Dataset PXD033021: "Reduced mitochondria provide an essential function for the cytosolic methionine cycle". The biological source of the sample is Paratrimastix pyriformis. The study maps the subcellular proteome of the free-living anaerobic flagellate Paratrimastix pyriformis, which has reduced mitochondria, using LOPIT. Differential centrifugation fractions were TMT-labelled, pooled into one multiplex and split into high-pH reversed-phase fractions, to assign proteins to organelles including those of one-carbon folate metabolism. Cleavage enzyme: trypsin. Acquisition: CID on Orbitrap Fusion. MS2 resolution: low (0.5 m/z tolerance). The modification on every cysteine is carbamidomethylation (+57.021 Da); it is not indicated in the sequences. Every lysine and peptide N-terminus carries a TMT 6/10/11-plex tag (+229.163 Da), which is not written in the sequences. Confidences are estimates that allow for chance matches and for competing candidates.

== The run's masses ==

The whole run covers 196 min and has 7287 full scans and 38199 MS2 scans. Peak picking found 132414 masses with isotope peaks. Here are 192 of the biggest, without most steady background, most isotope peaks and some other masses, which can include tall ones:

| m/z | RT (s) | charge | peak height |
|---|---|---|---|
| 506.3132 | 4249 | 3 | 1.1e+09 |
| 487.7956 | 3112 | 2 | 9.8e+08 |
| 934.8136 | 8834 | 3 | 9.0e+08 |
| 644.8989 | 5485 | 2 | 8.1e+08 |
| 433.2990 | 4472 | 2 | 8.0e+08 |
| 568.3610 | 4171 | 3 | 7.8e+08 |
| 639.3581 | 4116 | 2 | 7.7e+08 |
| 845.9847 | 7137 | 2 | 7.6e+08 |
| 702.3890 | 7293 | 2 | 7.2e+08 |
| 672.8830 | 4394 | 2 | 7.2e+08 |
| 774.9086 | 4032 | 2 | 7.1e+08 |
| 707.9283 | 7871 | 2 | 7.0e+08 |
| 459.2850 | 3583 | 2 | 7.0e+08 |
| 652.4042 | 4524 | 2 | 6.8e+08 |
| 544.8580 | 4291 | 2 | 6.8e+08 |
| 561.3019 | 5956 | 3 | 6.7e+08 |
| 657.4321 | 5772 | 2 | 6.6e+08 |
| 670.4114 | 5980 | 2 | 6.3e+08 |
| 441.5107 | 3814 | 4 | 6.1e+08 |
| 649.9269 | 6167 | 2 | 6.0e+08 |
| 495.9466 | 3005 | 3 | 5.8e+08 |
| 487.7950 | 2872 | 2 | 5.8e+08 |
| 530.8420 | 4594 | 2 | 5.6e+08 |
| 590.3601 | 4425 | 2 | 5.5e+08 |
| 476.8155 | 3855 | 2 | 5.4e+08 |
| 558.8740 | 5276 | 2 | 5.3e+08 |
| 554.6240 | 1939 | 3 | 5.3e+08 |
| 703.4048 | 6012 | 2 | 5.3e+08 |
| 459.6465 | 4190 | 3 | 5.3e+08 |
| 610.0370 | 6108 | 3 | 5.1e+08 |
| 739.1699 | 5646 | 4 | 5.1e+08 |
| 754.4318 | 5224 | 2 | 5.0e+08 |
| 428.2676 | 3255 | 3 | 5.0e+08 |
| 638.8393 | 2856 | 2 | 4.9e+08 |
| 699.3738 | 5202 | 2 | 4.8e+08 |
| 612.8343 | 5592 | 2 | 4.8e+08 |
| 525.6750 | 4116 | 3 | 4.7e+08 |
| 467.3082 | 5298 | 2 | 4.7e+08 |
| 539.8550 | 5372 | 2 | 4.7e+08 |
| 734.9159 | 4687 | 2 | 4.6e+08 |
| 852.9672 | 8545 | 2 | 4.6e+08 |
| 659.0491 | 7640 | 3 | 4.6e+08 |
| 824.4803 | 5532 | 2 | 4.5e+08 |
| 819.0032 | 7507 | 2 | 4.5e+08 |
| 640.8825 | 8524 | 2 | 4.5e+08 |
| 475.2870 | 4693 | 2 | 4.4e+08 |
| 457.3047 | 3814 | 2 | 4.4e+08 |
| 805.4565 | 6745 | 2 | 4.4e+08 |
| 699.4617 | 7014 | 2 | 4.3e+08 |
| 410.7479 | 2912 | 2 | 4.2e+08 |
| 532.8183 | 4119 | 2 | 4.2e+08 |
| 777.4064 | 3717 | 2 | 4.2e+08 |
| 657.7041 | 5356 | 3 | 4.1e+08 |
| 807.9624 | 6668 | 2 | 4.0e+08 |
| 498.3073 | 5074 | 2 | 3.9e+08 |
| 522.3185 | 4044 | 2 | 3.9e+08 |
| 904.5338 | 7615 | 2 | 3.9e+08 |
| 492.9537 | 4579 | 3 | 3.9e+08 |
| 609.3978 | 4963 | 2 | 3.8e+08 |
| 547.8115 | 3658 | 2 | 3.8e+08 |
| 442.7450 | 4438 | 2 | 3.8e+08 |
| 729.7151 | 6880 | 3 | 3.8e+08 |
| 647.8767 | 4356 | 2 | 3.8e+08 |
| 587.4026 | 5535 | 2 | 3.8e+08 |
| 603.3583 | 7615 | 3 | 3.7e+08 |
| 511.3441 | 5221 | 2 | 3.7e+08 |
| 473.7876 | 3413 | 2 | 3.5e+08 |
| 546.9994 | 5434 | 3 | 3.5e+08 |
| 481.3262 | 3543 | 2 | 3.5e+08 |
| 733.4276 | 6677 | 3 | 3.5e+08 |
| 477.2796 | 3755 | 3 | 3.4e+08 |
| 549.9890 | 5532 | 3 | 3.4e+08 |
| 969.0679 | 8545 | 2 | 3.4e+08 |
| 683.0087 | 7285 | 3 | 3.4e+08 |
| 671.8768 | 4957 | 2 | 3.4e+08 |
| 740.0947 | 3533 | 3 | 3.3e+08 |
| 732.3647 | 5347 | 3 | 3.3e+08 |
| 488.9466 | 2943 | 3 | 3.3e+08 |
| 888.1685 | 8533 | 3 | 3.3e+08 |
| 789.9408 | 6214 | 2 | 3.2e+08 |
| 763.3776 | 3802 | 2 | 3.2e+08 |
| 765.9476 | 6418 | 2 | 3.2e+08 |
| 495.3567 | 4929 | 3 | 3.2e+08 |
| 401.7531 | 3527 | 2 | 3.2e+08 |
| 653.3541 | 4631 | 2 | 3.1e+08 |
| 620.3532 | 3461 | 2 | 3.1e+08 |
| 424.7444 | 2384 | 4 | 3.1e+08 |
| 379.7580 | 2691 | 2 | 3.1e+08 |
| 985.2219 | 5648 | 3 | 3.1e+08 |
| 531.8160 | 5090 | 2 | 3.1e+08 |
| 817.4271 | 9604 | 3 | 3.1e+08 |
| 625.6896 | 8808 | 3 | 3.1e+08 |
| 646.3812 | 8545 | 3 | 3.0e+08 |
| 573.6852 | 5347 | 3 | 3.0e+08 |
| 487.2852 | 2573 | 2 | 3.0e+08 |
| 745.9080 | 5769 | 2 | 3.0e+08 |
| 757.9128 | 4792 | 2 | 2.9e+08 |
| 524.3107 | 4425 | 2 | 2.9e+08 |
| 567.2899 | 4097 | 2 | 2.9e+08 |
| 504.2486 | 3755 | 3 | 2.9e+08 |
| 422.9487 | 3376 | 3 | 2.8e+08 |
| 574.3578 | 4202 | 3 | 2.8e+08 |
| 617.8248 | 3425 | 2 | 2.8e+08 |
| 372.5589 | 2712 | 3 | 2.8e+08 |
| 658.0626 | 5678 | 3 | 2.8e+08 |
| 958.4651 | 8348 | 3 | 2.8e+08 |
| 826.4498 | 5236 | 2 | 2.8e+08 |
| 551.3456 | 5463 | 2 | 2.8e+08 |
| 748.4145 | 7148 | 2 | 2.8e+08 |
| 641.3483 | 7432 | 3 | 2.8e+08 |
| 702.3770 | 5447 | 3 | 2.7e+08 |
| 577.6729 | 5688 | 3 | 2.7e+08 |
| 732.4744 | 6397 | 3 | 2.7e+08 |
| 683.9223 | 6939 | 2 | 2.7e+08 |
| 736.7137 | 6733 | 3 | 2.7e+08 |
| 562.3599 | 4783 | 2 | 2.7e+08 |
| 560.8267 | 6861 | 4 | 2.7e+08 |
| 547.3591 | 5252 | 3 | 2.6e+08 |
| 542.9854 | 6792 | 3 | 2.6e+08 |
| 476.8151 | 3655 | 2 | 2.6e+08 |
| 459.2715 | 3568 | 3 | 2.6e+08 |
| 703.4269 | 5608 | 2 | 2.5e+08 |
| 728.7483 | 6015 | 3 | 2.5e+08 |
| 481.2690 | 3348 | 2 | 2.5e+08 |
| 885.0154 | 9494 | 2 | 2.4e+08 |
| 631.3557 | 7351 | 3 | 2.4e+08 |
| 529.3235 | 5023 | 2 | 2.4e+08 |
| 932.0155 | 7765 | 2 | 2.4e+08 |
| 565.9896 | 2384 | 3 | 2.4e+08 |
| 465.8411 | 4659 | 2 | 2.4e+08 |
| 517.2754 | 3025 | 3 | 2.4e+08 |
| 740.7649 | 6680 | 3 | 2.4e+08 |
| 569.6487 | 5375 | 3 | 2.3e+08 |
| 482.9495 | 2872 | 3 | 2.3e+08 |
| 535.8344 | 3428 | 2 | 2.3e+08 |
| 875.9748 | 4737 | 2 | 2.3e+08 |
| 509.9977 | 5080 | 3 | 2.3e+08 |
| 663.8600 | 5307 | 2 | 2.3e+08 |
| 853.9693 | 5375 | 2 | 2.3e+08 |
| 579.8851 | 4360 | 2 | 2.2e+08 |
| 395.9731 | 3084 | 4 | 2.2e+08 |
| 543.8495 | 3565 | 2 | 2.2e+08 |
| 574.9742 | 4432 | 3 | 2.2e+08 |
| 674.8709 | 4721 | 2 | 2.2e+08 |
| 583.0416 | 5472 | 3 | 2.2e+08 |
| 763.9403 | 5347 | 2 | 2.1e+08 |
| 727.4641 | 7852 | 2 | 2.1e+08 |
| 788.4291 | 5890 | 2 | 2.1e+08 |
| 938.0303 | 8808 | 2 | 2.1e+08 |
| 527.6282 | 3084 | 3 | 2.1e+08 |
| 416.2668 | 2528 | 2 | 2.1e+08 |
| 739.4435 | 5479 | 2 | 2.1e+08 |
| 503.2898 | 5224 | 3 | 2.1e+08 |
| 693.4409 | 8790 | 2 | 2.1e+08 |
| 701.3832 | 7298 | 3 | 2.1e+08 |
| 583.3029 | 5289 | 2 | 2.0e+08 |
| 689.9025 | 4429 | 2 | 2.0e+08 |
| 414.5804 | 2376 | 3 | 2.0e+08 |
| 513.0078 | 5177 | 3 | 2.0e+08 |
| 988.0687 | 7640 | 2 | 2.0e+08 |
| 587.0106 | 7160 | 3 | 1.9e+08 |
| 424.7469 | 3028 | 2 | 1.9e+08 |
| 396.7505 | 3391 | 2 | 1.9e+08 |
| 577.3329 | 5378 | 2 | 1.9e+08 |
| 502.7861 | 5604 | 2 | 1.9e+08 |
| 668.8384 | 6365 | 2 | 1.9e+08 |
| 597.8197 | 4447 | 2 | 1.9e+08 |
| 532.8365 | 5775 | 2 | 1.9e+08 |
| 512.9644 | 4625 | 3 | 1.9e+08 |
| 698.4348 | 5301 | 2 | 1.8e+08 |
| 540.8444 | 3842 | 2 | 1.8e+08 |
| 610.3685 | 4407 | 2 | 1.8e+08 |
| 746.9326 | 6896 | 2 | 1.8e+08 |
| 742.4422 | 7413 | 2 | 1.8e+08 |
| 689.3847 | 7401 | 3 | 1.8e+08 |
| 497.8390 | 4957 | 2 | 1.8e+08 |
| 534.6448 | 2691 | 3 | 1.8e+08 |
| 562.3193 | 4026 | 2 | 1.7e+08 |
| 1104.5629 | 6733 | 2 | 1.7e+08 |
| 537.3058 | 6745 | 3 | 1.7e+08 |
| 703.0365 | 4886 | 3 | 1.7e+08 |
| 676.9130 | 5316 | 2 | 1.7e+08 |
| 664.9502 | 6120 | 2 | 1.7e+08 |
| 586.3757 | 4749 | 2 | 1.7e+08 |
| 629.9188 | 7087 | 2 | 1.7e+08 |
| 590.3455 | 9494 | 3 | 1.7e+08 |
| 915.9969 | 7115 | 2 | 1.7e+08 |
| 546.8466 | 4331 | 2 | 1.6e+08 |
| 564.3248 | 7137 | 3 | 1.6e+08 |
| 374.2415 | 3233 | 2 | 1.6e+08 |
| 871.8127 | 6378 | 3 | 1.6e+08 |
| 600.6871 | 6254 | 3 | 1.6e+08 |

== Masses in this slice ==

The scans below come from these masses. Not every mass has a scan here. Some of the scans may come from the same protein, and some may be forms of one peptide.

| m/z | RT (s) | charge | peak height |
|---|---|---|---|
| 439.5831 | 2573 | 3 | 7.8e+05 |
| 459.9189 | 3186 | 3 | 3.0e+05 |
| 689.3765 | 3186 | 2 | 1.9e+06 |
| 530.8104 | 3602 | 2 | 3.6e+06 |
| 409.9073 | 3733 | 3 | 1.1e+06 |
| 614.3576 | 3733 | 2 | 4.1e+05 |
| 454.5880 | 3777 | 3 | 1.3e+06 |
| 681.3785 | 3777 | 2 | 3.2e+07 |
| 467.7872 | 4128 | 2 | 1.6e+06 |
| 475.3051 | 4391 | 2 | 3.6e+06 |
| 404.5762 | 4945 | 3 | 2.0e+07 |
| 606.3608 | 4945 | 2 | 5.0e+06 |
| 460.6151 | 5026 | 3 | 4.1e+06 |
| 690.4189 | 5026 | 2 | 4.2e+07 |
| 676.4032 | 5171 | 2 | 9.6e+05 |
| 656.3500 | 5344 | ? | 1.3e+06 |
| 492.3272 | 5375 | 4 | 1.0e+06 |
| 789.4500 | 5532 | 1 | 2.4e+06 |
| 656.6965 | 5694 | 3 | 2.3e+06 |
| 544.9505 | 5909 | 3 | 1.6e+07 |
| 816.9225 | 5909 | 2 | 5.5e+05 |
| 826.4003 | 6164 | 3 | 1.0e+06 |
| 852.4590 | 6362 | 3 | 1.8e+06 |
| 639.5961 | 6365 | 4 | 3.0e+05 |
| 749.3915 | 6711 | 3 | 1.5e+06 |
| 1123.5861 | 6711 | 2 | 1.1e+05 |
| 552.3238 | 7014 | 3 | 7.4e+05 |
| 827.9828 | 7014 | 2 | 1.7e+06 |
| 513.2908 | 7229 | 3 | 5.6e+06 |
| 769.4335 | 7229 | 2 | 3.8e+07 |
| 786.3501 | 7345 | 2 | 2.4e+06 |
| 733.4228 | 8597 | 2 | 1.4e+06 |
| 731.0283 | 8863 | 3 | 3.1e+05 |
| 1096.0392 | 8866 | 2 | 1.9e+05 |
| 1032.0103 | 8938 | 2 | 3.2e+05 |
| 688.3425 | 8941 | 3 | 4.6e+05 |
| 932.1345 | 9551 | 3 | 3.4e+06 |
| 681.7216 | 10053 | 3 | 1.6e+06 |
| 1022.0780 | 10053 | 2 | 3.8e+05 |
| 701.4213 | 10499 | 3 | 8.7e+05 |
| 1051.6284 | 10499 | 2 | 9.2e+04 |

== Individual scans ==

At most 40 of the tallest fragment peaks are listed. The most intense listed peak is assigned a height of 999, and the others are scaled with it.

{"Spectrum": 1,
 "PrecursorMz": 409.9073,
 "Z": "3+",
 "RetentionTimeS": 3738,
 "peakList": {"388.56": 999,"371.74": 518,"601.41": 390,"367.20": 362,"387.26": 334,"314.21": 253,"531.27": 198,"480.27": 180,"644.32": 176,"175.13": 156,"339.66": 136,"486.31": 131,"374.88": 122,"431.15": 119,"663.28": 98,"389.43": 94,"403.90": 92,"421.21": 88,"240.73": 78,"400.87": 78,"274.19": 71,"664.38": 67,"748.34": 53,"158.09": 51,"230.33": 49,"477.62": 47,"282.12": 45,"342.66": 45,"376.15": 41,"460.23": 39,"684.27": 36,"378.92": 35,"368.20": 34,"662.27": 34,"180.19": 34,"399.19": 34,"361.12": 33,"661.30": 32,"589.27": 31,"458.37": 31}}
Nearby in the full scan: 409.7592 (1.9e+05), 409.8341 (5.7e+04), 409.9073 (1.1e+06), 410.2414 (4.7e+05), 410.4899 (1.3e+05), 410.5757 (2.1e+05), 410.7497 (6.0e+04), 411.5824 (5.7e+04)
Ions assigned: 175.13 y1+ +R, 274.19 y2+ +V, 387.26 y3+ +L, 486.31 y4+ +V, 601.41 y5+ +D, 748.34 y6+ +M(ox), 374.88 y6++, 431.15 y7++ +L, 367.20 b1+ +H, 480.27 b2+ +L, 240.73 b2++, 314.21 b3++ +M(ox), 371.74 b4++ +D, 421.21 b5++ +V, 158.09 y1-NH3+, 403.90 precursor-H2O+++, 368.20 b1+ 13C
Shortlist:
1) HLM(ox)DVLVR: 0.99
From: V-type proton ATPase subunit C (PAPYR_2569, A0ABQ8USQ3)

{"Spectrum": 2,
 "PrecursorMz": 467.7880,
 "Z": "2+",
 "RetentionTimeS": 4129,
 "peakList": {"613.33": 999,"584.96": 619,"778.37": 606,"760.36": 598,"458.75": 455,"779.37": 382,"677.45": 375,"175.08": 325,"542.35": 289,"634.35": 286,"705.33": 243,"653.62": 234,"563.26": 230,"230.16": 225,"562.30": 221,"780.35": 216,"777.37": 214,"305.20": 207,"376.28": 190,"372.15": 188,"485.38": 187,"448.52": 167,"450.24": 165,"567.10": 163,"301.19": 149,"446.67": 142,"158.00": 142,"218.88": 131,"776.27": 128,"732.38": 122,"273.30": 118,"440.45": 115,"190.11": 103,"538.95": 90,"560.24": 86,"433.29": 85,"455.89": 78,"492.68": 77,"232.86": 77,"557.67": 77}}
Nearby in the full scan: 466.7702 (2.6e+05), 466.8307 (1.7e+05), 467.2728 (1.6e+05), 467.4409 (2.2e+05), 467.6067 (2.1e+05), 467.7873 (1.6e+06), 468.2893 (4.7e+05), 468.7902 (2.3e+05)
Ions assigned: 175.08 y1+ +R, 450.24 y4+ +GAF, 563.26 y5+ +L, 634.35 y6+ +A, 301.19 b1+ +A, 372.15 b2+ +A, 485.38 b3+ +L, 542.35 b4+ +G, 613.33 b5+ +A, 760.36 b6+ +F, 458.75 precursor-H2O++
Shortlist:
1) AALGAFR: 0.95
From: D-alanine--D-alanine ligase (PAPYR_2250, A0ABQ8US99)

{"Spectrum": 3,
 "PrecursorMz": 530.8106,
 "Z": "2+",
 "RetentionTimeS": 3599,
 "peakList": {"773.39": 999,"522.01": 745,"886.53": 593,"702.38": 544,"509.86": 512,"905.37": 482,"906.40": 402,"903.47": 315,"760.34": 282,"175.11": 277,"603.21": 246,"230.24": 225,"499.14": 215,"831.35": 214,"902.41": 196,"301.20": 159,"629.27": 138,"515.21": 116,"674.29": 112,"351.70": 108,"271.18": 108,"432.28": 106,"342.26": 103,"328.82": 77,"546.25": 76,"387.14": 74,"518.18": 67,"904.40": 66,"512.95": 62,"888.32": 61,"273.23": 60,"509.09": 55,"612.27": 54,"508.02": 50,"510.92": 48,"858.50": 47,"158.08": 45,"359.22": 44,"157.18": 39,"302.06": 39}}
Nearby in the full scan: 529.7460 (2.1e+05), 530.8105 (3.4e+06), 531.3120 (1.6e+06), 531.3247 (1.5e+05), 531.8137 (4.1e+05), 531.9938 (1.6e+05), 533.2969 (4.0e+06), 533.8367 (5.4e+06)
Ions assigned: 175.11 y1+ +R, 359.22 y3+ +AI, 515.21 y5+ +GV, 629.27 y6+ +N, 760.34 y7+ +M, 301.20 b1+ +A, 432.28 b2+ +M, 546.25 b3+ +N, 603.21 b4+ +G, 702.38 b5+ +V, 773.39 b6+ +A, 886.53 b7+ +I, 157.18 y1-H2O+, 158.08 y1-NH3+, 271.18 y2-NH3+, 342.26 y3-NH3+, 612.27 y6-NH3+, 273.23 a1+, 518.18 a3+, 674.29 a5+, 858.50 a7+, 522.01 precursor-H2O++
Shortlist:
1) AMNGVAIR: 0.99
From: Nucleolin S homeolog (PAPYR_8034, A0ABQ8UBH7)

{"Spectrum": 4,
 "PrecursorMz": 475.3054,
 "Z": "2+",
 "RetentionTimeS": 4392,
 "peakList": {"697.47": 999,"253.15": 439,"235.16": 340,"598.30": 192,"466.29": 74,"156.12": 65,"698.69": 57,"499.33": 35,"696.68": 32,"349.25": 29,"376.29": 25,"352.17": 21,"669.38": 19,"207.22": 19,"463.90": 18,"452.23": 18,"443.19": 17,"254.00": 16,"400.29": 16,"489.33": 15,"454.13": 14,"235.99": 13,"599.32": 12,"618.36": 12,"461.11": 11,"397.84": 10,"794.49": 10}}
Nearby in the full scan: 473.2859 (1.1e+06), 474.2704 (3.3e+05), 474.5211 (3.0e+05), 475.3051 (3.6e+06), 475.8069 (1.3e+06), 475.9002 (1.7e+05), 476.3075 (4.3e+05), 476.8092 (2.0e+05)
Ions assigned: 156.12 y1+ +H, 253.15 y2+ +P, 352.17 y3+ +V, 499.33 b3+ +AVV, 598.30 b4+ +V, 697.47 b5+ +V, 794.49 b6+ +P, 235.16 y2-H2O+, 466.29 precursor-H2O++, 599.32 b4+ 13C
Shortlist:
1) AVVVVPH: 0.99
From: V-type proton ATPase subunit C (PAPYR_2569, A0ABQ8USQ3)

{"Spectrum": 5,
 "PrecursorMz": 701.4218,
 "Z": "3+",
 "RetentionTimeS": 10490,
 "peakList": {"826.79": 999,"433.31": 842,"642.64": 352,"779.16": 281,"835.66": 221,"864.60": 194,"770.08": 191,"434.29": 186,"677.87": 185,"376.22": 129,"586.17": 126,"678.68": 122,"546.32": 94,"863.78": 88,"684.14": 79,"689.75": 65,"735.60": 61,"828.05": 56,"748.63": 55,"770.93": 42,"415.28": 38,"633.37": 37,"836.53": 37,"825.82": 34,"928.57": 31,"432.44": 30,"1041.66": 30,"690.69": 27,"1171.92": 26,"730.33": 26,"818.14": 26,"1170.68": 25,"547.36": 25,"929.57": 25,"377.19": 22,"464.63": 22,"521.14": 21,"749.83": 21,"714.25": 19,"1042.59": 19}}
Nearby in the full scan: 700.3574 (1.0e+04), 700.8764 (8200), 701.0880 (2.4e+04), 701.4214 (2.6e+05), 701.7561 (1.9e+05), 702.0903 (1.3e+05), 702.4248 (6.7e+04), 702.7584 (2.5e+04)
Ions assigned: 376.22 y1+ +K, 433.31 y2+ +G, 546.32 y3+ +L, 633.37 y4+ +S, 928.57 b7+, 1041.66 b8+ +L, 1170.68 b9+ +E, 586.17 b9++, 642.64 b10++ +I, 677.87 b11++ +A, 735.60 b12++ +D, 779.16 b13++ +S, 835.66 b14++ +L, 863.78 b15++ +G, 415.28 y2-H2O+, 730.33 y5-H2O+, 770.08 b13-H2O++, 826.79 b14-H2O++, 377.19 y1+ 13C, 434.29 y2+ 13C, 547.36 y3+ 13C, 1042.59 b8+ 13C
Shortlist:
1) VGTLNTLLEIADSLGK: 0.99
From: V-type proton ATPase subunit C (PAPYR_2569, A0ABQ8USQ3)

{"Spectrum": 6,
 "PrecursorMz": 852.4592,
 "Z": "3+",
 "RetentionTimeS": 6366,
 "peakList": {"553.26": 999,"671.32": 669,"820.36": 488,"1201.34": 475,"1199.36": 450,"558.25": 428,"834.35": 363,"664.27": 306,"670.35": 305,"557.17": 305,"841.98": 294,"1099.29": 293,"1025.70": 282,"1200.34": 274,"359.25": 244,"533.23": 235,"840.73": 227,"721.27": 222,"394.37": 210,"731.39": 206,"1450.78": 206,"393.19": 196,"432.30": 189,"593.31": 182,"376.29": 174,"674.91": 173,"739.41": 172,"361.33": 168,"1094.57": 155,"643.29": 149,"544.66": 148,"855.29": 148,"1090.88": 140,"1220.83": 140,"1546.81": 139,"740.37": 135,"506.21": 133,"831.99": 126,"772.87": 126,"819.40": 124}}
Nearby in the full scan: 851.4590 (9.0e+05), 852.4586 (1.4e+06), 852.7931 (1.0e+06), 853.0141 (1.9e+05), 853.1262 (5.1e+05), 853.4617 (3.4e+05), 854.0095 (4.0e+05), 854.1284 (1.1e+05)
Ions assigned: 376.29 y1+ +K, 553.26 y5++, 1220.83 y6+ +N(deam), 674.91 y7++ +Q, 731.39 y8++ +L, 1025.70 y14++, 1099.29 y15++ +F, 359.25 b1+ +E, 506.21 b2+ +F, 593.31 b3+ +S, 855.29 b5+ +FD, 1094.57 b8+ +PAA, 1450.78 b11+ +LQN(deam), 841.98 y11-H2O++, 1546.81 b12-H2O+, 1090.88 b15++ or y15-NH3++
Shortlist:
1) EFSFDPAALQN(deam)NKEEK: 0.90
2) EFSFDPAALQNN(deam)KEEK: 0.05
The doubt is over which residue is modified.
From: V-type proton ATPase subunit C (PAPYR_2569, A0ABQ8USQ3)

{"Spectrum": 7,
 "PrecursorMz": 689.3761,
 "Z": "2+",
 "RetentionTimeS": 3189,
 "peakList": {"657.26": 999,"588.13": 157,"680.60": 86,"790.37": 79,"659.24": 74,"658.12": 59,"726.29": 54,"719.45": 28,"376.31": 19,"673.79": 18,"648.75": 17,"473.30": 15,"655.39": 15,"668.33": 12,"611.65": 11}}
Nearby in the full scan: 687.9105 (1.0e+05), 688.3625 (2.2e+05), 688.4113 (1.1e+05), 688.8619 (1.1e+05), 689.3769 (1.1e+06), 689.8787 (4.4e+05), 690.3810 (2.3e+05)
Ions assigned: 376.31 y1+ +K, 719.45 y4+ +PM(ox)V, 790.37 y5+ +A, 588.13 b3+ +NED, 659.24 b4+ +A, 680.60 precursor-H2O++
Shortlist:
1) NEDAPM(ox)VK: 0.99
From: V-type proton ATPase subunit C (PAPYR_2569, A0ABQ8USQ3)

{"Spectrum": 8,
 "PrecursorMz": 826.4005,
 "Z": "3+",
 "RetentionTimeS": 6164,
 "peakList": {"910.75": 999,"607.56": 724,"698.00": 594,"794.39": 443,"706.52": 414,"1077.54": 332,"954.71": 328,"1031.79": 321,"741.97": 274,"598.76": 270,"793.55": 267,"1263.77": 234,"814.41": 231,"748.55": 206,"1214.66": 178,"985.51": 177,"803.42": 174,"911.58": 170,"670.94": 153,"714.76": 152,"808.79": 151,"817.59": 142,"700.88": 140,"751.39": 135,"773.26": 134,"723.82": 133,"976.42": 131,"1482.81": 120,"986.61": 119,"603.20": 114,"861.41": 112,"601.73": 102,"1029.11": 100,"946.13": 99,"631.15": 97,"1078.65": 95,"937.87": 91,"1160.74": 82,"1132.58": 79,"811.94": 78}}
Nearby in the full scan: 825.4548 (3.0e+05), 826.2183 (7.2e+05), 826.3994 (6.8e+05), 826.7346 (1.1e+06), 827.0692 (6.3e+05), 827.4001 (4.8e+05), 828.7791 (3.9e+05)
Ions assigned: 861.41 y7+, 976.42 y8+ +D, 1077.54 y9+ +T, 1214.66 y10+ +H, 607.56 y10++, 723.82 y12++ +TM, 803.42 b6+, 1132.58 b9+ +LDT, 1263.77 b10+ +M, 700.88 b11++ +H, 751.39 b12++ +T, 808.79 b13++ +D, 1029.11 b17-H2O++, 603.20 b4+ or y5+, 937.87 b15++ or y16++, 1031.79 b8+ or y18++, 1078.65 y9+ 13C
Shortlist:
1) GQGMSILDTMHTDEETVVER: 0.90
From: Uncharacterized protein (PAPYR_4804, A0ABQ8UJ80)

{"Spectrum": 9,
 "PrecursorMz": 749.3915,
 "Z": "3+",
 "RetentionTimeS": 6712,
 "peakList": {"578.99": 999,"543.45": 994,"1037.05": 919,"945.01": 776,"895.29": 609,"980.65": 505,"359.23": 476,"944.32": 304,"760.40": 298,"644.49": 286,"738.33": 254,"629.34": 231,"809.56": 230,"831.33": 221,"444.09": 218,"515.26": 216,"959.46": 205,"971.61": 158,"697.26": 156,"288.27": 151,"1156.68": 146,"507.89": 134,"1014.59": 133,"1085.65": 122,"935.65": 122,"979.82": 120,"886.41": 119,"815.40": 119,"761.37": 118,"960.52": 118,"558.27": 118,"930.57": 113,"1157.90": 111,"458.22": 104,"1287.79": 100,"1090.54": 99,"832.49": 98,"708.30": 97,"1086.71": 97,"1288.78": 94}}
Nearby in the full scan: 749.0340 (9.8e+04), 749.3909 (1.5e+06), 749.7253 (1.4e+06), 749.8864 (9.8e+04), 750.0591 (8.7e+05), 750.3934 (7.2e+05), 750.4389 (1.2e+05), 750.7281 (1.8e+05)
Relative to scan 3, this peptide measures about 1185.55 Da heavier. Recurring here: scan 3's y3+, y5+, y6+ and y7+.
Ions assigned: 288.27 y2+ +IR, 359.23 y3+ +A, 458.22 y4+ +V, 515.26 y5+ +G, 629.34 y6+ +N, 760.40 y7+ +M, 831.33 y8+ +A, 959.46 y9+ +Q, 1090.54 y10+ +M, 945.01 y18++, 558.27 b3+ +QTV, 815.40 b5+ +EQ, 886.41 b6+ +A, 1014.59 b7+ +Q, 507.89 b7++, 1085.65 b8+ +A, 543.45 b8++, 1156.68 b9+ +A, 578.99 b9++, 1287.79 b10+ +M, 644.49 b10++, 708.30 b11++ +Q, 809.56 b13++ +AM, 895.29 b15++ +NG, 944.32 b16++ +V, 979.82 b17++ +A, 935.65 b16-H2O++, 761.37 y7+ 13C, 832.49 y8+ 13C, 960.52 y9+ 13C, 1086.71 b8+ 13C, 1288.78 b10+ 13C
Shortlist:
1) QTVEQAQAAMQAMNGVAIR: 0.99
From: Nucleolin S homeolog (PAPYR_8034, A0ABQ8UBH7)

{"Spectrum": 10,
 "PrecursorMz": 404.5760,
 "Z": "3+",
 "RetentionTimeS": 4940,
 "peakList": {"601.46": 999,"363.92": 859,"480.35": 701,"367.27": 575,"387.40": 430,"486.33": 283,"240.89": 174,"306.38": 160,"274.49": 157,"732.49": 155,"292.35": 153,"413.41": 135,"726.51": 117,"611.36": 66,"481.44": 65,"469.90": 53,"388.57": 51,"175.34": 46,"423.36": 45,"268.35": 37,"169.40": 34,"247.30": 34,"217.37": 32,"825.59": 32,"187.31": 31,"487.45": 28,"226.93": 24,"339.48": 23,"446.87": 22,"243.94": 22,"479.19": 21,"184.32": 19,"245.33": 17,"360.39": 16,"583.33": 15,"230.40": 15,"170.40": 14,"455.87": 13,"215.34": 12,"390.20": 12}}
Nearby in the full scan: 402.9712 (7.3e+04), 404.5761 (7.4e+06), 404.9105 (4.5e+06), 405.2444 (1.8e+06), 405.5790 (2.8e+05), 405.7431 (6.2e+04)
Relative to scan 1, this peptide measures about 15.99 Da lighter. The peaks in common include scan 1's b1+, b2+, b2++, y1+, y3+, y4+ and y5+. Shifted by that mass, divided by the ion's charge: scan 1's b3++ to 306.38, b4++ to 363.92, b5++ to 413.41, y6+ to 732.49, y7++ to 423.36.
Ions assigned: 175.34 y1+ +R, 387.40 y3+ +LV, 486.33 y4+ +V, 243.94 y4++, 601.46 y5+ +D, 732.49 y6+ +M, 423.36 y7++ +L, 367.27 b1+ +H, 480.35 b2+ +L, 240.89 b2++, 611.36 b3+ +M, 306.38 b3++, 726.51 b4+ +D, 363.92 b4++, 825.59 b5+ +V, 413.41 b5++, 469.90 b6++ +L, 292.35 y5-H2O++, 388.57 y3+ 13C, 481.44 b2+ 13C, 487.45 y4+ 13C
Shortlist:
1) HLMDVLVR: 0.99
From: V-type proton ATPase subunit C (PAPYR_2569, A0ABQ8USQ3)

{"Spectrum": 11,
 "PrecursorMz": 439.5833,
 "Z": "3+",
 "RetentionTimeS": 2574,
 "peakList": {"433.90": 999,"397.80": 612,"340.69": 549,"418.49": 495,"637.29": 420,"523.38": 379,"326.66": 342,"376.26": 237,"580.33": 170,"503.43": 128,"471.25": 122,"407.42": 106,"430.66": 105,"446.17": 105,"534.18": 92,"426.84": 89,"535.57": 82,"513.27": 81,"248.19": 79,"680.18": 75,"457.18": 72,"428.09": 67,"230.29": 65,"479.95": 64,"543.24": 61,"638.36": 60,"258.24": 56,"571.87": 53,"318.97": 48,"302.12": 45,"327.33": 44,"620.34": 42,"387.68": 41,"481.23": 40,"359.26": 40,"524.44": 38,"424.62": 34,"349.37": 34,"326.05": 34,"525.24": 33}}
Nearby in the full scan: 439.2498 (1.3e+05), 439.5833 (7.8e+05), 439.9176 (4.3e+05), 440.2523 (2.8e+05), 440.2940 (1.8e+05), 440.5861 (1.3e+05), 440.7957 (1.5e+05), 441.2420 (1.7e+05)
Ions assigned: 376.26 y1+ +K, 523.38 y2+ +F, 637.29 y3+ +N, 387.68 y4++ +H, 479.95 y6++ +SP, 446.17 b2+ +ES, 543.24 b3+ +P, 340.69 b4++ +H, 397.80 b5++ +N, 620.34 y3-NH3+, 433.90 precursor-H2O+++, 524.44 y2+ 13C, 638.36 y3+ 13C
Shortlist:
1) ESPHNFK: 0.99
From: Uncharacterized protein (PAPYR_4804, A0ABQ8UJ80)

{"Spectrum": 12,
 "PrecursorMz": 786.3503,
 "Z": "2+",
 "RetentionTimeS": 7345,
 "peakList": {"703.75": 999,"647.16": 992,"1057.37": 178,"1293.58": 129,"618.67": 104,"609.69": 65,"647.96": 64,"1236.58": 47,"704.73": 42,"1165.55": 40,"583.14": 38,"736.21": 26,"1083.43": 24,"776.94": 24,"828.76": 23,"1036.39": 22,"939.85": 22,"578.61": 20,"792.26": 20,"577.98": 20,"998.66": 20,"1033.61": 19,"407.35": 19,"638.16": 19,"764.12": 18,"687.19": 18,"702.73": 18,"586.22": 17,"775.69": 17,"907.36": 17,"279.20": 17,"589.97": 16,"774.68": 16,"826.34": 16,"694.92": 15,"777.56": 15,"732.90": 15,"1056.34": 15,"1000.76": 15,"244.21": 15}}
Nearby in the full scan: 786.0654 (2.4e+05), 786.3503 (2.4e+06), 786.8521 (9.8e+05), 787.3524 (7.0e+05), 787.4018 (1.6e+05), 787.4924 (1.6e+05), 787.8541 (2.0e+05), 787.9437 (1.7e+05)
Ions assigned: 279.20 y2+ +LF, 792.26 b4+, 1036.39 b6+ +DE, 1165.55 b7+ +E, 1236.58 b8+ +A, 1293.58 b9+ +G
Shortlist:
1) CICEDEEAGLF: 0.99
From: V-type proton ATPase subunit C (PAPYR_2569, A0ABQ8USQ3)

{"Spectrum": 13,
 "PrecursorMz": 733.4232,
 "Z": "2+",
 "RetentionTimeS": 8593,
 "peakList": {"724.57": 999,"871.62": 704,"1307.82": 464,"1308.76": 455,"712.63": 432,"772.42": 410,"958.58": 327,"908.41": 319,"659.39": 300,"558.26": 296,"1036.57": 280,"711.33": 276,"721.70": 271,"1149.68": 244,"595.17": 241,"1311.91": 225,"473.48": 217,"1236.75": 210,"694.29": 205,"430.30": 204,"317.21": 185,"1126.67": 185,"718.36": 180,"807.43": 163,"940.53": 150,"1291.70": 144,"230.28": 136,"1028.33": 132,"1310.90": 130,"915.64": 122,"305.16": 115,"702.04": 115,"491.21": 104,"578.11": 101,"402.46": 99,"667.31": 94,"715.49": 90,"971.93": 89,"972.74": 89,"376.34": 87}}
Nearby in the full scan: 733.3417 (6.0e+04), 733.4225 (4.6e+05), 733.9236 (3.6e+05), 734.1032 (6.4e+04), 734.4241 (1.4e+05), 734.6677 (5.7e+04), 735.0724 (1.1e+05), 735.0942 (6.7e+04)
Ions assigned: 595.17 y4+, 694.29 y5+ +V, 807.43 y6+ +L, 908.41 y7+ +T, 1036.57 y8+ +Q, 1149.68 y9+ +L, 317.21 b1+ +S, 430.30 b2+ +L, 558.26 b3+ +Q, 659.39 b4+ +T, 772.42 b5+ +L, 871.62 b6+ +V, 958.58 b7+ +S, 1291.70 b9+ +WF, 305.16 y2-NH3+, 491.21 y3-NH3+, 940.53 b7-H2O+, 1126.67 b8-H2O+, 724.57 precursor-H2O++
Shortlist:
1) SLQTLVSWFR: 0.99
From: Ufm1-specific protease 2 (PAPYR_4349, A0ABQ8USA4)

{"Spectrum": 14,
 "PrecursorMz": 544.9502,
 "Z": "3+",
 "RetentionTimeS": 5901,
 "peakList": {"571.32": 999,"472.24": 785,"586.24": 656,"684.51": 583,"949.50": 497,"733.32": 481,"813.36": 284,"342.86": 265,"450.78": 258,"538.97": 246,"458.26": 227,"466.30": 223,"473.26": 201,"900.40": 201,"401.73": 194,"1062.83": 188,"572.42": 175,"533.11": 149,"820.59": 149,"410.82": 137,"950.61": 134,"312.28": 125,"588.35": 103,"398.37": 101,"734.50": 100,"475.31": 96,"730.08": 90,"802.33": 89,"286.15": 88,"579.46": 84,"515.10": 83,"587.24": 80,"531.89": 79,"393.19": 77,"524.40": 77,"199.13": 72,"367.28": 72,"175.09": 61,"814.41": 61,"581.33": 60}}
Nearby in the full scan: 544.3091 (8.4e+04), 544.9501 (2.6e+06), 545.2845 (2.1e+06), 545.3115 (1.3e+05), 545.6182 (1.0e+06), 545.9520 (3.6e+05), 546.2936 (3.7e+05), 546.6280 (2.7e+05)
Ions assigned: 175.09 y1+ +R, 312.28 y2+ +H, 472.24 y3+ +C, 571.32 y4+ +V, 286.15 y4++, 684.51 y5+ +L, 342.86 y5++, 813.36 y6+ +E, 900.40 y7+ +S, 450.78 y7++, 524.40 y8++ +F, 588.35 y9++ +Q, 458.26 b2+ +ID, 586.24 b3+ +Q, 733.32 b4+ +F, 367.28 b4++, 820.59 b5+ +S, 410.82 b5++, 949.50 b6+ +E, 475.31 b6++, 1062.83 b7+ +L, 531.89 b7++, 581.33 b8++ +V, 730.08 b10++ +CH, 398.37 y6-H2O++, 579.46 y9-H2O++, 401.73 b5-H2O++, 466.30 b6-H2O++, 538.97 precursor-H2O+++, 473.26 y3+ 13C, 572.42 y4+ 13C, 587.24 b3+ 13C, 734.50 b4+ 13C, 814.41 y6+ 13C, 950.61 b6+ 13C
Shortlist:
1) IDQFSELVCHR: 0.99
From: V-type proton ATPase subunit C (PAPYR_2569, A0ABQ8USQ3)

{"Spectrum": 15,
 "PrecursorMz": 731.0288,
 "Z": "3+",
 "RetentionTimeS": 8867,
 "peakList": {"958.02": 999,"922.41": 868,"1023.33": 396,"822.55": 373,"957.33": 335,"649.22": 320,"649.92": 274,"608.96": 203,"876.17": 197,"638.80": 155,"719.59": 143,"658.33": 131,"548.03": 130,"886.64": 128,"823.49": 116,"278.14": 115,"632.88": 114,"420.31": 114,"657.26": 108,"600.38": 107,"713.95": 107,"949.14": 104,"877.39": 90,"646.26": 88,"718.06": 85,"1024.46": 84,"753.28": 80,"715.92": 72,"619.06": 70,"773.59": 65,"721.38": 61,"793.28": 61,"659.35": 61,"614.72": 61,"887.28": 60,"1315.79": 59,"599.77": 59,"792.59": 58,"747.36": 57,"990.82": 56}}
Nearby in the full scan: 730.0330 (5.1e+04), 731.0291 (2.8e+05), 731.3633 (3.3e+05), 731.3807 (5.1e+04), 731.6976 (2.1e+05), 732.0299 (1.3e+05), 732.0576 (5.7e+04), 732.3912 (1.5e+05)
Ions assigned: 278.14 y2+ +MQ, 420.31 y4+ +AA, 548.03 y5+ +Q, 619.06 y6+ +A, 747.36 y7+ +Q, 876.17 y8+ +E, 753.28 b5+, 608.96 b9++, 1315.79 b10+ +V, 658.33 b10++, 822.55 b13++ +EQA, 886.64 b14++ +Q, 922.41 b15++ +A, 957.33 b16++ +A, 1023.33 b17++ +M, 599.77 b9-H2O++, 649.22 b10-H2O++, 713.95 b11-H2O++
Shortlist:
1) GFGYVSFQTVEQAQAAMQ: 0.90
From: Nucleolin S homeolog (PAPYR_8034, A0ABQ8UBH7)

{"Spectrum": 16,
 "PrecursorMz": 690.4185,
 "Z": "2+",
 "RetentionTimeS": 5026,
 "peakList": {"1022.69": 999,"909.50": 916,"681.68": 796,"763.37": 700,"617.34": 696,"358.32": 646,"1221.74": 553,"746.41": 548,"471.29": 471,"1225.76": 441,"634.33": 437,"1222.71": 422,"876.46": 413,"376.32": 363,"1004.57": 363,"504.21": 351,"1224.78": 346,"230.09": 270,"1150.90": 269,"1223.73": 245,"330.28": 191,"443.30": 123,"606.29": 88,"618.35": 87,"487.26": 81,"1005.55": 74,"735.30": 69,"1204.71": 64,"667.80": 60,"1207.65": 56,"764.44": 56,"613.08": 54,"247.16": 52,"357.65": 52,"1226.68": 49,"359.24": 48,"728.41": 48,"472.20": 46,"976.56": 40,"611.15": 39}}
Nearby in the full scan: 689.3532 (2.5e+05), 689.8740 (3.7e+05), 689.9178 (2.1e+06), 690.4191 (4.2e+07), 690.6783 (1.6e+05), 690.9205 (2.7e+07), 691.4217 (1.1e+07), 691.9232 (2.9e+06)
Ions assigned: 376.32 y1+ +K, 504.21 y2+ +Q, 617.34 y3+ +L, 746.41 y4+ +E, 909.50 y5+ +Y, 1022.69 y6+ +L, 471.29 b2+ +QL, 634.33 b3+ +Y, 763.37 b4+ +E, 876.46 b5+ +L, 1004.57 b6+ +Q, 487.26 y2-NH3+, 728.41 y4-H2O+, 330.28 a1+, 443.30 a2+, 606.29 a3+, 735.30 a4+, 976.56 a6+, 358.32 b1+ or y1-H2O+, 681.68 precursor-H2O++, 472.20 b2+ 13C, 618.35 y3+ 13C, 764.44 b4+ 13C
Shortlist:
1) QLYELQK: 0.99
From: V-type proton ATPase subunit C (PAPYR_2569, A0ABQ8USQ3)

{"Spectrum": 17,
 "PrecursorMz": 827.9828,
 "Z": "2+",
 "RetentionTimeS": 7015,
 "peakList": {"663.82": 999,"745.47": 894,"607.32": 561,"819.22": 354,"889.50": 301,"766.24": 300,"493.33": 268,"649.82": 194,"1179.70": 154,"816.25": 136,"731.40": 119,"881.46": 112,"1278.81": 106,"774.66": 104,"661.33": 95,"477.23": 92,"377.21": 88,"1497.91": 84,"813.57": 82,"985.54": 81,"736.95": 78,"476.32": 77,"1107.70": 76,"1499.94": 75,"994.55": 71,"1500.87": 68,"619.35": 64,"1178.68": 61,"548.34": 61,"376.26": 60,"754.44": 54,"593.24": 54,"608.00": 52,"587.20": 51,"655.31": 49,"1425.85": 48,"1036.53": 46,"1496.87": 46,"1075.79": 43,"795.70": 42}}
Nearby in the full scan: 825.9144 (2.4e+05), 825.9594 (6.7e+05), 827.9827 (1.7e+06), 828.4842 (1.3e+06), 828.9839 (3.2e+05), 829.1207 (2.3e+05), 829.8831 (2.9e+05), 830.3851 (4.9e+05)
Ions assigned: 376.26 y1+ +K, 477.23 y2+ +T, 548.34 y3+ +A, 619.35 y4+ +A, 881.46 y6+ +DF, 994.55 y7+ +L, 1179.70 y9+ +GQ, 1278.81 y10+ +V, 377.21 b1+ +F, 476.32 b2+ +V, 661.33 b4+ +GQ, 774.66 b5+ +L, 889.50 b6+ +D, 1036.53 b7+ +F, 1107.70 b8+ +A, 1178.68 b9+ +A, 819.22 precursor-H2O++
Shortlist:
1) FVGQLDFAATK: 0.99
From: Nucleolin S homeolog (PAPYR_8034, A0ABQ8UBH7)

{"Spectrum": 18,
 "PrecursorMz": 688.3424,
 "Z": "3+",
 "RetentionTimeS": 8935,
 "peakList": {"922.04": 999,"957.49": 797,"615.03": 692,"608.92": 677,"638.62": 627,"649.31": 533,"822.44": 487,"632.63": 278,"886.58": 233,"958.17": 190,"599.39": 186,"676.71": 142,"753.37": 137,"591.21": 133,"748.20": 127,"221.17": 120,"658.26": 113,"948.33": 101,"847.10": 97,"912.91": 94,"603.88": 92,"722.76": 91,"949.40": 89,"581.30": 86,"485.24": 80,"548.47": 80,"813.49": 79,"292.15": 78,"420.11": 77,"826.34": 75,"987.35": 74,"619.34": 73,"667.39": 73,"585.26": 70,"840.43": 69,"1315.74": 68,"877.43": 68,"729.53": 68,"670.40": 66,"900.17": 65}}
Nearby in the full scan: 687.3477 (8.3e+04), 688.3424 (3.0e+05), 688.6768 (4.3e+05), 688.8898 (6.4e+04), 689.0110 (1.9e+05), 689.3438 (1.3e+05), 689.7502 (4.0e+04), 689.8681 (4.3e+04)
Compared with scan 15, this peptide measures about 128.06 Da lighter. Shared peaks include scan 15's b5+, b9++, b10+, b10++, b13++, b14++, b15++ and b16++. Shifted by that mass: that scan's y4+ to 292.15 (y3+ here), y5+ to 420.11 (y4+ here), y7+ to 619.34 (y6+ here), y8+ to 748.20 (y7+ here).
Ions assigned: 221.17 y2+ +AM, 292.15 y3+ +A, 420.11 y4+ +Q, 619.34 y6+ +QA, 748.20 y7+ +E, 847.10 y8+ +V, 948.33 y9+ +T, 753.37 b5+, 840.43 b6+ +S, 987.35 b7+ +F, 608.92 b9++ +QT, 1315.74 b10+ +V, 658.26 b10++, 722.76 b11++ +E, 822.44 b13++ +QA, 886.58 b14++ +Q, 922.04 b15++ +A, 957.49 b16++ +A, 649.31 b10-H2O++, 813.49 b13-H2O++, 877.43 b14-H2O++, 912.91 b15-H2O++
Shortlist:
1) GFGYVSFQTVEQAQAAM: 0.90
From: Nucleolin S homeolog (PAPYR_8034, A0ABQ8UBH7)

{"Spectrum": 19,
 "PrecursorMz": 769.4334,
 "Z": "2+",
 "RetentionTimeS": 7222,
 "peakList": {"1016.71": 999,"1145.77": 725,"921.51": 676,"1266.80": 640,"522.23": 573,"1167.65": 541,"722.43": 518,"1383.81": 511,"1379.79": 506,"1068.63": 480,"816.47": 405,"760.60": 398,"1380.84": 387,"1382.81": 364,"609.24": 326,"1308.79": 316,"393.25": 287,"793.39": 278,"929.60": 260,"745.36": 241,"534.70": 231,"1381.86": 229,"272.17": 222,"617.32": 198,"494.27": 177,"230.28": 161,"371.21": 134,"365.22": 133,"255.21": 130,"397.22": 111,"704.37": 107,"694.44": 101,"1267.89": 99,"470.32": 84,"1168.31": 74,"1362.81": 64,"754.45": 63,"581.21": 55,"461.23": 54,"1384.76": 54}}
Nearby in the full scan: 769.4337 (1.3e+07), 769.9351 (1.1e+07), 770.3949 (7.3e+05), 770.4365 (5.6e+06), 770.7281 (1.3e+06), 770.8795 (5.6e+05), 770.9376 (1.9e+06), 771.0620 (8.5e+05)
Ions assigned: 272.17 y2+ +PR, 371.21 y3+ +V, 470.32 y4+ +V, 617.32 y5+ +F, 745.36 y6+ +Q, 816.47 y7+ +A, 929.60 y8+ +L, 1016.71 y9+ +S, 1145.77 y10+ +E, 393.25 b1+ +Y, 522.23 b2+ +E, 609.24 b3+ +S, 722.43 b4+ +L, 793.39 b5+ +A, 921.51 b6+ +Q, 1068.63 b7+ +F, 1167.65 b8+ +V, 1266.80 b9+ +V, 255.21 y2-NH3+, 704.37 b4-H2O+, 365.22 a1+, 494.27 a2+, 581.21 a3+, 694.44 a4+, 760.60 precursor-H2O++, 1267.89 b9+ 13C
Shortlist:
1) YESLAQFVVPR: 0.99
From: V-type proton ATPase subunit C (PAPYR_2569, A0ABQ8USQ3)

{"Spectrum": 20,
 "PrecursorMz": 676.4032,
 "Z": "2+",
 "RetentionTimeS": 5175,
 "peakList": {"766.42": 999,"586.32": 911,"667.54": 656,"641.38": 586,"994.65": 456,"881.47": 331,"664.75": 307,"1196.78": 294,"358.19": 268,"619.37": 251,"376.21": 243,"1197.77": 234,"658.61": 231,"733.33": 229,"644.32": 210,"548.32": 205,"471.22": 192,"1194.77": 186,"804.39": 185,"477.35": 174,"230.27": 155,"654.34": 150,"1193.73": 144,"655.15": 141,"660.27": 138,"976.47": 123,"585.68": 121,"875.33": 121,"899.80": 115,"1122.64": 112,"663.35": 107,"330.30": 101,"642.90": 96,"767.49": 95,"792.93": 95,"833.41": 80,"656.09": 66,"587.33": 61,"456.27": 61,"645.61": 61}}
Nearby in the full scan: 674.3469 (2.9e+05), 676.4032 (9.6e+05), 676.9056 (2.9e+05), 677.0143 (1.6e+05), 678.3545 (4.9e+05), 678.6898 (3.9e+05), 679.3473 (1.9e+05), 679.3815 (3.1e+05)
Compared with scan 17, the neutral mass is about 303.16 Da lighter. Shared peaks include that scan's y1+, y2+, y3+, y4+, y6+ and y7+. Shifted by that mass: that scan's b4+ to 358.19 (b1+ here), b5+ to 471.22 (b2+ here), b6+ to 586.32 (b3+ here), b7+ to 733.33 (b4+ here), b8+ to 804.39 (b5+ here).
Ions assigned: 376.21 y1+ +K, 477.35 y2+ +T, 548.32 y3+ +A, 619.37 y4+ +A, 766.42 y5+ +F, 881.47 y6+ +D, 994.65 y7+ +L, 358.19 b1+ +Q, 471.22 b2+ +L, 586.32 b3+ +D, 733.33 b4+ +F, 804.39 b5+ +A, 875.33 b6+ +A, 976.47 b7+ +T, 330.30 a1+, 667.54 precursor-H2O++, 587.33 b3+ 13C, 767.49 y5+ 13C
Shortlist:
1) QLDFAATK: 0.99
From: Nucleolin S homeolog (PAPYR_8034, A0ABQ8UBH7)

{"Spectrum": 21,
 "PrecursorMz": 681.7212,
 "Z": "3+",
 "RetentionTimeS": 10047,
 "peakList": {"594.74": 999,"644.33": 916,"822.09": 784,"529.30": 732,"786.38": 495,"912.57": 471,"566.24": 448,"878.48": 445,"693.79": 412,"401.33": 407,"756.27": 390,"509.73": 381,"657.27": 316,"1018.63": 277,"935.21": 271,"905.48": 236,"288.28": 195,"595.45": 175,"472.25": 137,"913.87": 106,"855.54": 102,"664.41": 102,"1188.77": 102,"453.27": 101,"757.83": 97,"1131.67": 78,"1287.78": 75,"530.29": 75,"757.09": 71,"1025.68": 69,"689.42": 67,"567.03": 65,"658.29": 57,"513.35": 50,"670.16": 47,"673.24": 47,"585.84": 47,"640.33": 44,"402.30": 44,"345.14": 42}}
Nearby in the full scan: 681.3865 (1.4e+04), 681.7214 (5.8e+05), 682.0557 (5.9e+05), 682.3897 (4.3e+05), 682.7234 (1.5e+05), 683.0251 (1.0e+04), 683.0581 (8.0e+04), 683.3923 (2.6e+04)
Ions assigned: 288.28 y2+ +LR, 401.33 y3+ +L, 472.25 y4+ +A, 657.27 y6+ +QG, 756.27 y7+ +V, 855.54 y8+ +V, 912.57 y9+ +G, 1025.68 y10+ +L, 513.35 y10++, 345.14 b1+ +D, 689.42 b4+ +ALC, 905.48 b6+ +TD, 453.27 b6++, 1018.63 b7+ +L, 509.73 b7++, 1131.67 b8+ +L, 566.24 b8++, 1188.77 b9+ +G, 594.74 b9++, 1287.78 b10+ +V, 644.33 b10++, 693.79 b11++ +V, 786.38 b13++ +QG, 822.09 b14++ +A, 878.48 b15++ +L, 935.21 b16++ +L, 640.33 y6-NH3+, 585.84 b9-H2O++, 529.30 y5+ or b3+, 757.83 y14++ or b12++, 402.30 y3+ 13C, 658.29 y6+ 13C, 757.09 y7+ 13C
Shortlist:
1) DALCTDLLGVVQGALLR: 0.99
From: Ufm1-specific protease 2 (PAPYR_4349, A0ABQ8USA4)

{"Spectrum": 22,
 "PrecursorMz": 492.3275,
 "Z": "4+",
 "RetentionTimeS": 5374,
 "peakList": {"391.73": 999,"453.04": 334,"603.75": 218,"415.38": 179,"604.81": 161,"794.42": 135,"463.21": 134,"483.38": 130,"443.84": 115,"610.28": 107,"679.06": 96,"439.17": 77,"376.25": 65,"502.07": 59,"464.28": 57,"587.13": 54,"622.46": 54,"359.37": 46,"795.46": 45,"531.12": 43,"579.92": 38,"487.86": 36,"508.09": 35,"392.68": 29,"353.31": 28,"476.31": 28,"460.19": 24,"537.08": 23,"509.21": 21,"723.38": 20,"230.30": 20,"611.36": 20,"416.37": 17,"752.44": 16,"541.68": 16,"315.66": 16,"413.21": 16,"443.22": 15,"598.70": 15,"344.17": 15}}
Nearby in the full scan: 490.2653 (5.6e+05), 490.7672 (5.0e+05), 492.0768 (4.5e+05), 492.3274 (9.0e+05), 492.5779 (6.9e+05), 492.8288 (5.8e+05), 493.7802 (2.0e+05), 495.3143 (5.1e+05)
Ions assigned: 376.25 y1+ +K, 463.21 y2+ +S, 610.28 y3+ +F, 723.38 y4+ +L, 794.42 y5+ +A, 391.73 b4+++, 622.46 b5++ +A, 415.38 b5+++, 679.06 b6++ +L, 453.04 b6+++, 464.28 y2+ 13C, 611.36 y3+ 13C, 795.46 y5+ 13C
Shortlist:
1) KKLDALFSK: 0.99
From: V-type proton ATPase subunit C (PAPYR_2569, A0ABQ8USQ3)

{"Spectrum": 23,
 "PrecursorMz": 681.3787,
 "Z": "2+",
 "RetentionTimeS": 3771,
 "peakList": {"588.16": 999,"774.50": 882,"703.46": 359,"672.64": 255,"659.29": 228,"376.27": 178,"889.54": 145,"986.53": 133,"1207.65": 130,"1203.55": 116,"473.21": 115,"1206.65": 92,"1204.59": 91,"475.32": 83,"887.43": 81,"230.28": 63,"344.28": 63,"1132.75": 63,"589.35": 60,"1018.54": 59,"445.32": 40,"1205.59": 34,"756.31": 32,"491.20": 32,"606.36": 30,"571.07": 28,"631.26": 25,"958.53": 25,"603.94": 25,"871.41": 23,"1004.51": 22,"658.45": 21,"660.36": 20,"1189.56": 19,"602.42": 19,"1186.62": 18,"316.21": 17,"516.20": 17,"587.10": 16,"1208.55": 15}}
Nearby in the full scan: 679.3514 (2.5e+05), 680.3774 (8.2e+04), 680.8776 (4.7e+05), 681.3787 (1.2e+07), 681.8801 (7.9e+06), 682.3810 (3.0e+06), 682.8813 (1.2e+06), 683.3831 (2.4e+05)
Compared with scan 7, the neutral mass is about 15.99 Da lighter. The peaks in common include scan 7's b3+, b4+ and y1+. Moved by the same mass: scan 7's y4+ to 703.46, y5+ to 774.50.
Ions assigned: 376.27 y1+ +K, 475.32 y2+ +V, 606.36 y3+ +M, 703.46 y4+ +P, 774.50 y5+ +A, 889.54 y6+ +D, 1018.54 y7+ +E, 344.28 b1+ +N, 473.21 b2+ +E, 588.16 b3+ +D, 659.29 b4+ +A, 756.31 b5+ +P, 887.43 b6+ +M, 986.53 b7+ +V, 871.41 y6-H2O+, 316.21 a1+, 631.26 a4+, 958.53 a7+, 672.64 precursor-H2O++, 660.36 b4+ 13C
Shortlist:
1) NEDAPMVK: 0.99
From: V-type proton ATPase subunit C (PAPYR_2569, A0ABQ8USQ3)

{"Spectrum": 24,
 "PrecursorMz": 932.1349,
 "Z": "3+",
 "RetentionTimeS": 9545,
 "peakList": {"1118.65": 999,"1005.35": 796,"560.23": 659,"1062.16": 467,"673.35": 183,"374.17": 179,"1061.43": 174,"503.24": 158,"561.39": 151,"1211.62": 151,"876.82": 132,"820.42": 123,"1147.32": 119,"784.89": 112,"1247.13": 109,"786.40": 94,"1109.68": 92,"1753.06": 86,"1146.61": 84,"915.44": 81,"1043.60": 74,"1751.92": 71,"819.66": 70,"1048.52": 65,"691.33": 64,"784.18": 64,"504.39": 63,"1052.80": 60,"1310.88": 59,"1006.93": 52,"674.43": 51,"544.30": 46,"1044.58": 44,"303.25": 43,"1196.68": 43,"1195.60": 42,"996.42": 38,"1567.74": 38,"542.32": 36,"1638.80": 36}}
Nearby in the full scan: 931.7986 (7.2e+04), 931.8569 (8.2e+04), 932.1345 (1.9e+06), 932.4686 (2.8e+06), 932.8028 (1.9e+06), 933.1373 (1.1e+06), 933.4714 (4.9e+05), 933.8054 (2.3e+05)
Ions assigned: 303.25 y2+ +QR, 374.17 y3+ +A, 503.24 y4+ +E, 560.23 y5+ +G, 673.35 y6+ +I, 786.40 y7+ +L, 915.44 y8+ +E, 1043.60 y9+ +Q, 544.30 b3+ +SIN, 691.33 b4+ +F, 1048.52 b8+, 1195.60 b9+ +F, 1567.74 b12+ +DQE, 1638.80 b13+ +A, 1751.92 b14+ +L, 876.82 b14++, 1005.35 b16++ +QE, 1061.43 b17++ +L, 1146.61 b19++ +IG, 1310.88 b22++ +EAQ, 542.32 y5-H2O+, 504.39 y4+ 13C, 561.39 y5+ 13C, 1044.58 y9+ 13C, 1753.06 b14+ 13C
Shortlist:
1) SINFN(deam)GGQFDQEALQELIGEAQR: 0.75
2) SINFNGGQ(deam)FDQEALQELIGEAQR: 0.15
The doubt is over which residue is modified.
From: Uncharacterized protein (PAPYR_4804, A0ABQ8UJ80)

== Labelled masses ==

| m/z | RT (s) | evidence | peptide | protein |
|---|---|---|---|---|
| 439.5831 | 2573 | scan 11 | ESPHNFK | Uncharacterized protein (A0ABQ8UJ80) |
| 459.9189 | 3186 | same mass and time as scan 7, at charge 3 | NEDAPM(ox)VK | V-type proton ATPase subunit C (A0ABQ8USQ3) |
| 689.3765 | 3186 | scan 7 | NEDAPM(ox)VK | V-type proton ATPase subunit C (A0ABQ8USQ3) |
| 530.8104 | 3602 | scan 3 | AMNGVAIR | Nucleolin S homeolog (A0ABQ8UBH7) |
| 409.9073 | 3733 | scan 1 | HLM(ox)DVLVR | V-type proton ATPase subunit C (A0ABQ8USQ3) |
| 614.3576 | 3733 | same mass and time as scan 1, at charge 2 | HLM(ox)DVLVR | V-type proton ATPase subunit C (A0ABQ8USQ3) |
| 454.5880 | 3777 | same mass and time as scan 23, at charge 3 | NEDAPMVK | V-type proton ATPase subunit C (A0ABQ8USQ3) |
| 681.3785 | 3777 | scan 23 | NEDAPMVK | V-type proton ATPase subunit C (A0ABQ8USQ3) |
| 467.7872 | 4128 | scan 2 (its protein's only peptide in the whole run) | AALGAFR | D-alanine--D-alanine ligase (A0ABQ8US99) (rests on one peptide) |
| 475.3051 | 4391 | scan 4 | AVVVVPH | V-type proton ATPase subunit C (A0ABQ8USQ3) |
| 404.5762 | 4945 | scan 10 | HLMDVLVR | V-type proton ATPase subunit C (A0ABQ8USQ3) |
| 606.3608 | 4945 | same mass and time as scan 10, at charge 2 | HLMDVLVR | V-type proton ATPase subunit C (A0ABQ8USQ3) |
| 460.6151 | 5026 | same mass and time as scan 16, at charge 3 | QLYELQK | V-type proton ATPase subunit C (A0ABQ8USQ3) |
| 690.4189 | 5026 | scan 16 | QLYELQK | V-type proton ATPase subunit C (A0ABQ8USQ3) |
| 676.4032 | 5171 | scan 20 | QLDFAATK | Nucleolin S homeolog (A0ABQ8UBH7) |
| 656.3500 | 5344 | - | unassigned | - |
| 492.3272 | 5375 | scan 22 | KKLDALFSK | V-type proton ATPase subunit C (A0ABQ8USQ3) |
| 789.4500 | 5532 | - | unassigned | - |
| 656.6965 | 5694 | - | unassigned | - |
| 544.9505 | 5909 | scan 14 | IDQFSELVCHR | V-type proton ATPase subunit C (A0ABQ8USQ3) |
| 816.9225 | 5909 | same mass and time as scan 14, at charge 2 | IDQFSELVCHR | V-type proton ATPase subunit C (A0ABQ8USQ3) |
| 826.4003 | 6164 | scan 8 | GQGMSILDTMHTDEETVVER | Uncharacterized protein (A0ABQ8UJ80) |
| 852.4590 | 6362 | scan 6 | EFSFDPAALQN(deam)NKEEK (site uncertain) | V-type proton ATPase subunit C (A0ABQ8USQ3) |
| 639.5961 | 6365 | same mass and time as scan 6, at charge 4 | EFSFDPAALQN(deam)NKEEK (site uncertain) | V-type proton ATPase subunit C (A0ABQ8USQ3) |
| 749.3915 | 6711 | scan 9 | QTVEQAQAAMQAMNGVAIR | Nucleolin S homeolog (A0ABQ8UBH7) |
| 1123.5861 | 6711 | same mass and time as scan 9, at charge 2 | QTVEQAQAAMQAMNGVAIR | Nucleolin S homeolog (A0ABQ8UBH7) |
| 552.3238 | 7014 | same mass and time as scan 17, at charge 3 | FVGQLDFAATK | Nucleolin S homeolog (A0ABQ8UBH7) |
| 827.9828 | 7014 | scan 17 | FVGQLDFAATK | Nucleolin S homeolog (A0ABQ8UBH7) |
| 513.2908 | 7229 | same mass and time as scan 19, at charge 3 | YESLAQFVVPR | V-type proton ATPase subunit C (A0ABQ8USQ3) |
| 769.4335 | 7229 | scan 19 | YESLAQFVVPR | V-type proton ATPase subunit C (A0ABQ8USQ3) |
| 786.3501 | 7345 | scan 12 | CICEDEEAGLF | V-type proton ATPase subunit C (A0ABQ8USQ3) |
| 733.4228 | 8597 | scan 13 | SLQTLVSWFR | Ufm1-specific protease 2 (A0ABQ8USA4) |
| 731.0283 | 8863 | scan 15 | GFGYVSFQTVEQAQAAMQ | Nucleolin S homeolog (A0ABQ8UBH7) |
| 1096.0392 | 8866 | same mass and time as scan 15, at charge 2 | GFGYVSFQTVEQAQAAMQ | Nucleolin S homeolog (A0ABQ8UBH7) |
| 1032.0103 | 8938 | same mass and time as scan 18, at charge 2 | GFGYVSFQTVEQAQAAM | Nucleolin S homeolog (A0ABQ8UBH7) |
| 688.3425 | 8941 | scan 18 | GFGYVSFQTVEQAQAAM | Nucleolin S homeolog (A0ABQ8UBH7) |
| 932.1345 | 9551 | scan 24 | SINFN(deam)GGQFDQEALQELIGEAQR (site uncertain) | Uncharacterized protein (A0ABQ8UJ80) |
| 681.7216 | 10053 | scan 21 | DALCTDLLGVVQGALLR | Ufm1-specific protease 2 (A0ABQ8USA4) |
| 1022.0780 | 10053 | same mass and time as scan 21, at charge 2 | DALCTDLLGVVQGALLR | Ufm1-specific protease 2 (A0ABQ8USA4) |
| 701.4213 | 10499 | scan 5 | VGTLNTLLEIADSLGK | V-type proton ATPase subunit C (A0ABQ8USQ3) |
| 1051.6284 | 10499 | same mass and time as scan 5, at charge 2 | VGTLNTLLEIADSLGK | V-type proton ATPase subunit C (A0ABQ8USQ3) |

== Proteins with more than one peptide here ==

- Scans 1, 4, 5, 6, 7, 10, 12, 14, 16, 19, 22 and 23: 10 peptides of V-type proton ATPase subunit C (PAPYR_2569, A0ABQ8USQ3). These scans cover residues 42-68, 72-86, 193-203, 207-217, 242-266, 310-316 and 322-329 of its 385 residues.
- Scans 3, 9, 15, 17, 18 and 20: 6 peptides of Nucleolin S homeolog (PAPYR_8034, A0ABQ8UBH7). These scans cover residues 459-469 and 498-523 of its 562 residues.
- Scans 8, 11 and 24: 3 peptides of Uncharacterized protein (PAPYR_4804, A0ABQ8UJ80). These scans cover residues 66-85, 88-94 and 142-164 of its 271 residues.
- Scans 13 and 21: 2 peptides of Ufm1-specific protease 2 (PAPYR_4349, A0ABQ8USA4). These scans cover residues 231-247 and 458-467 of its 639 residues.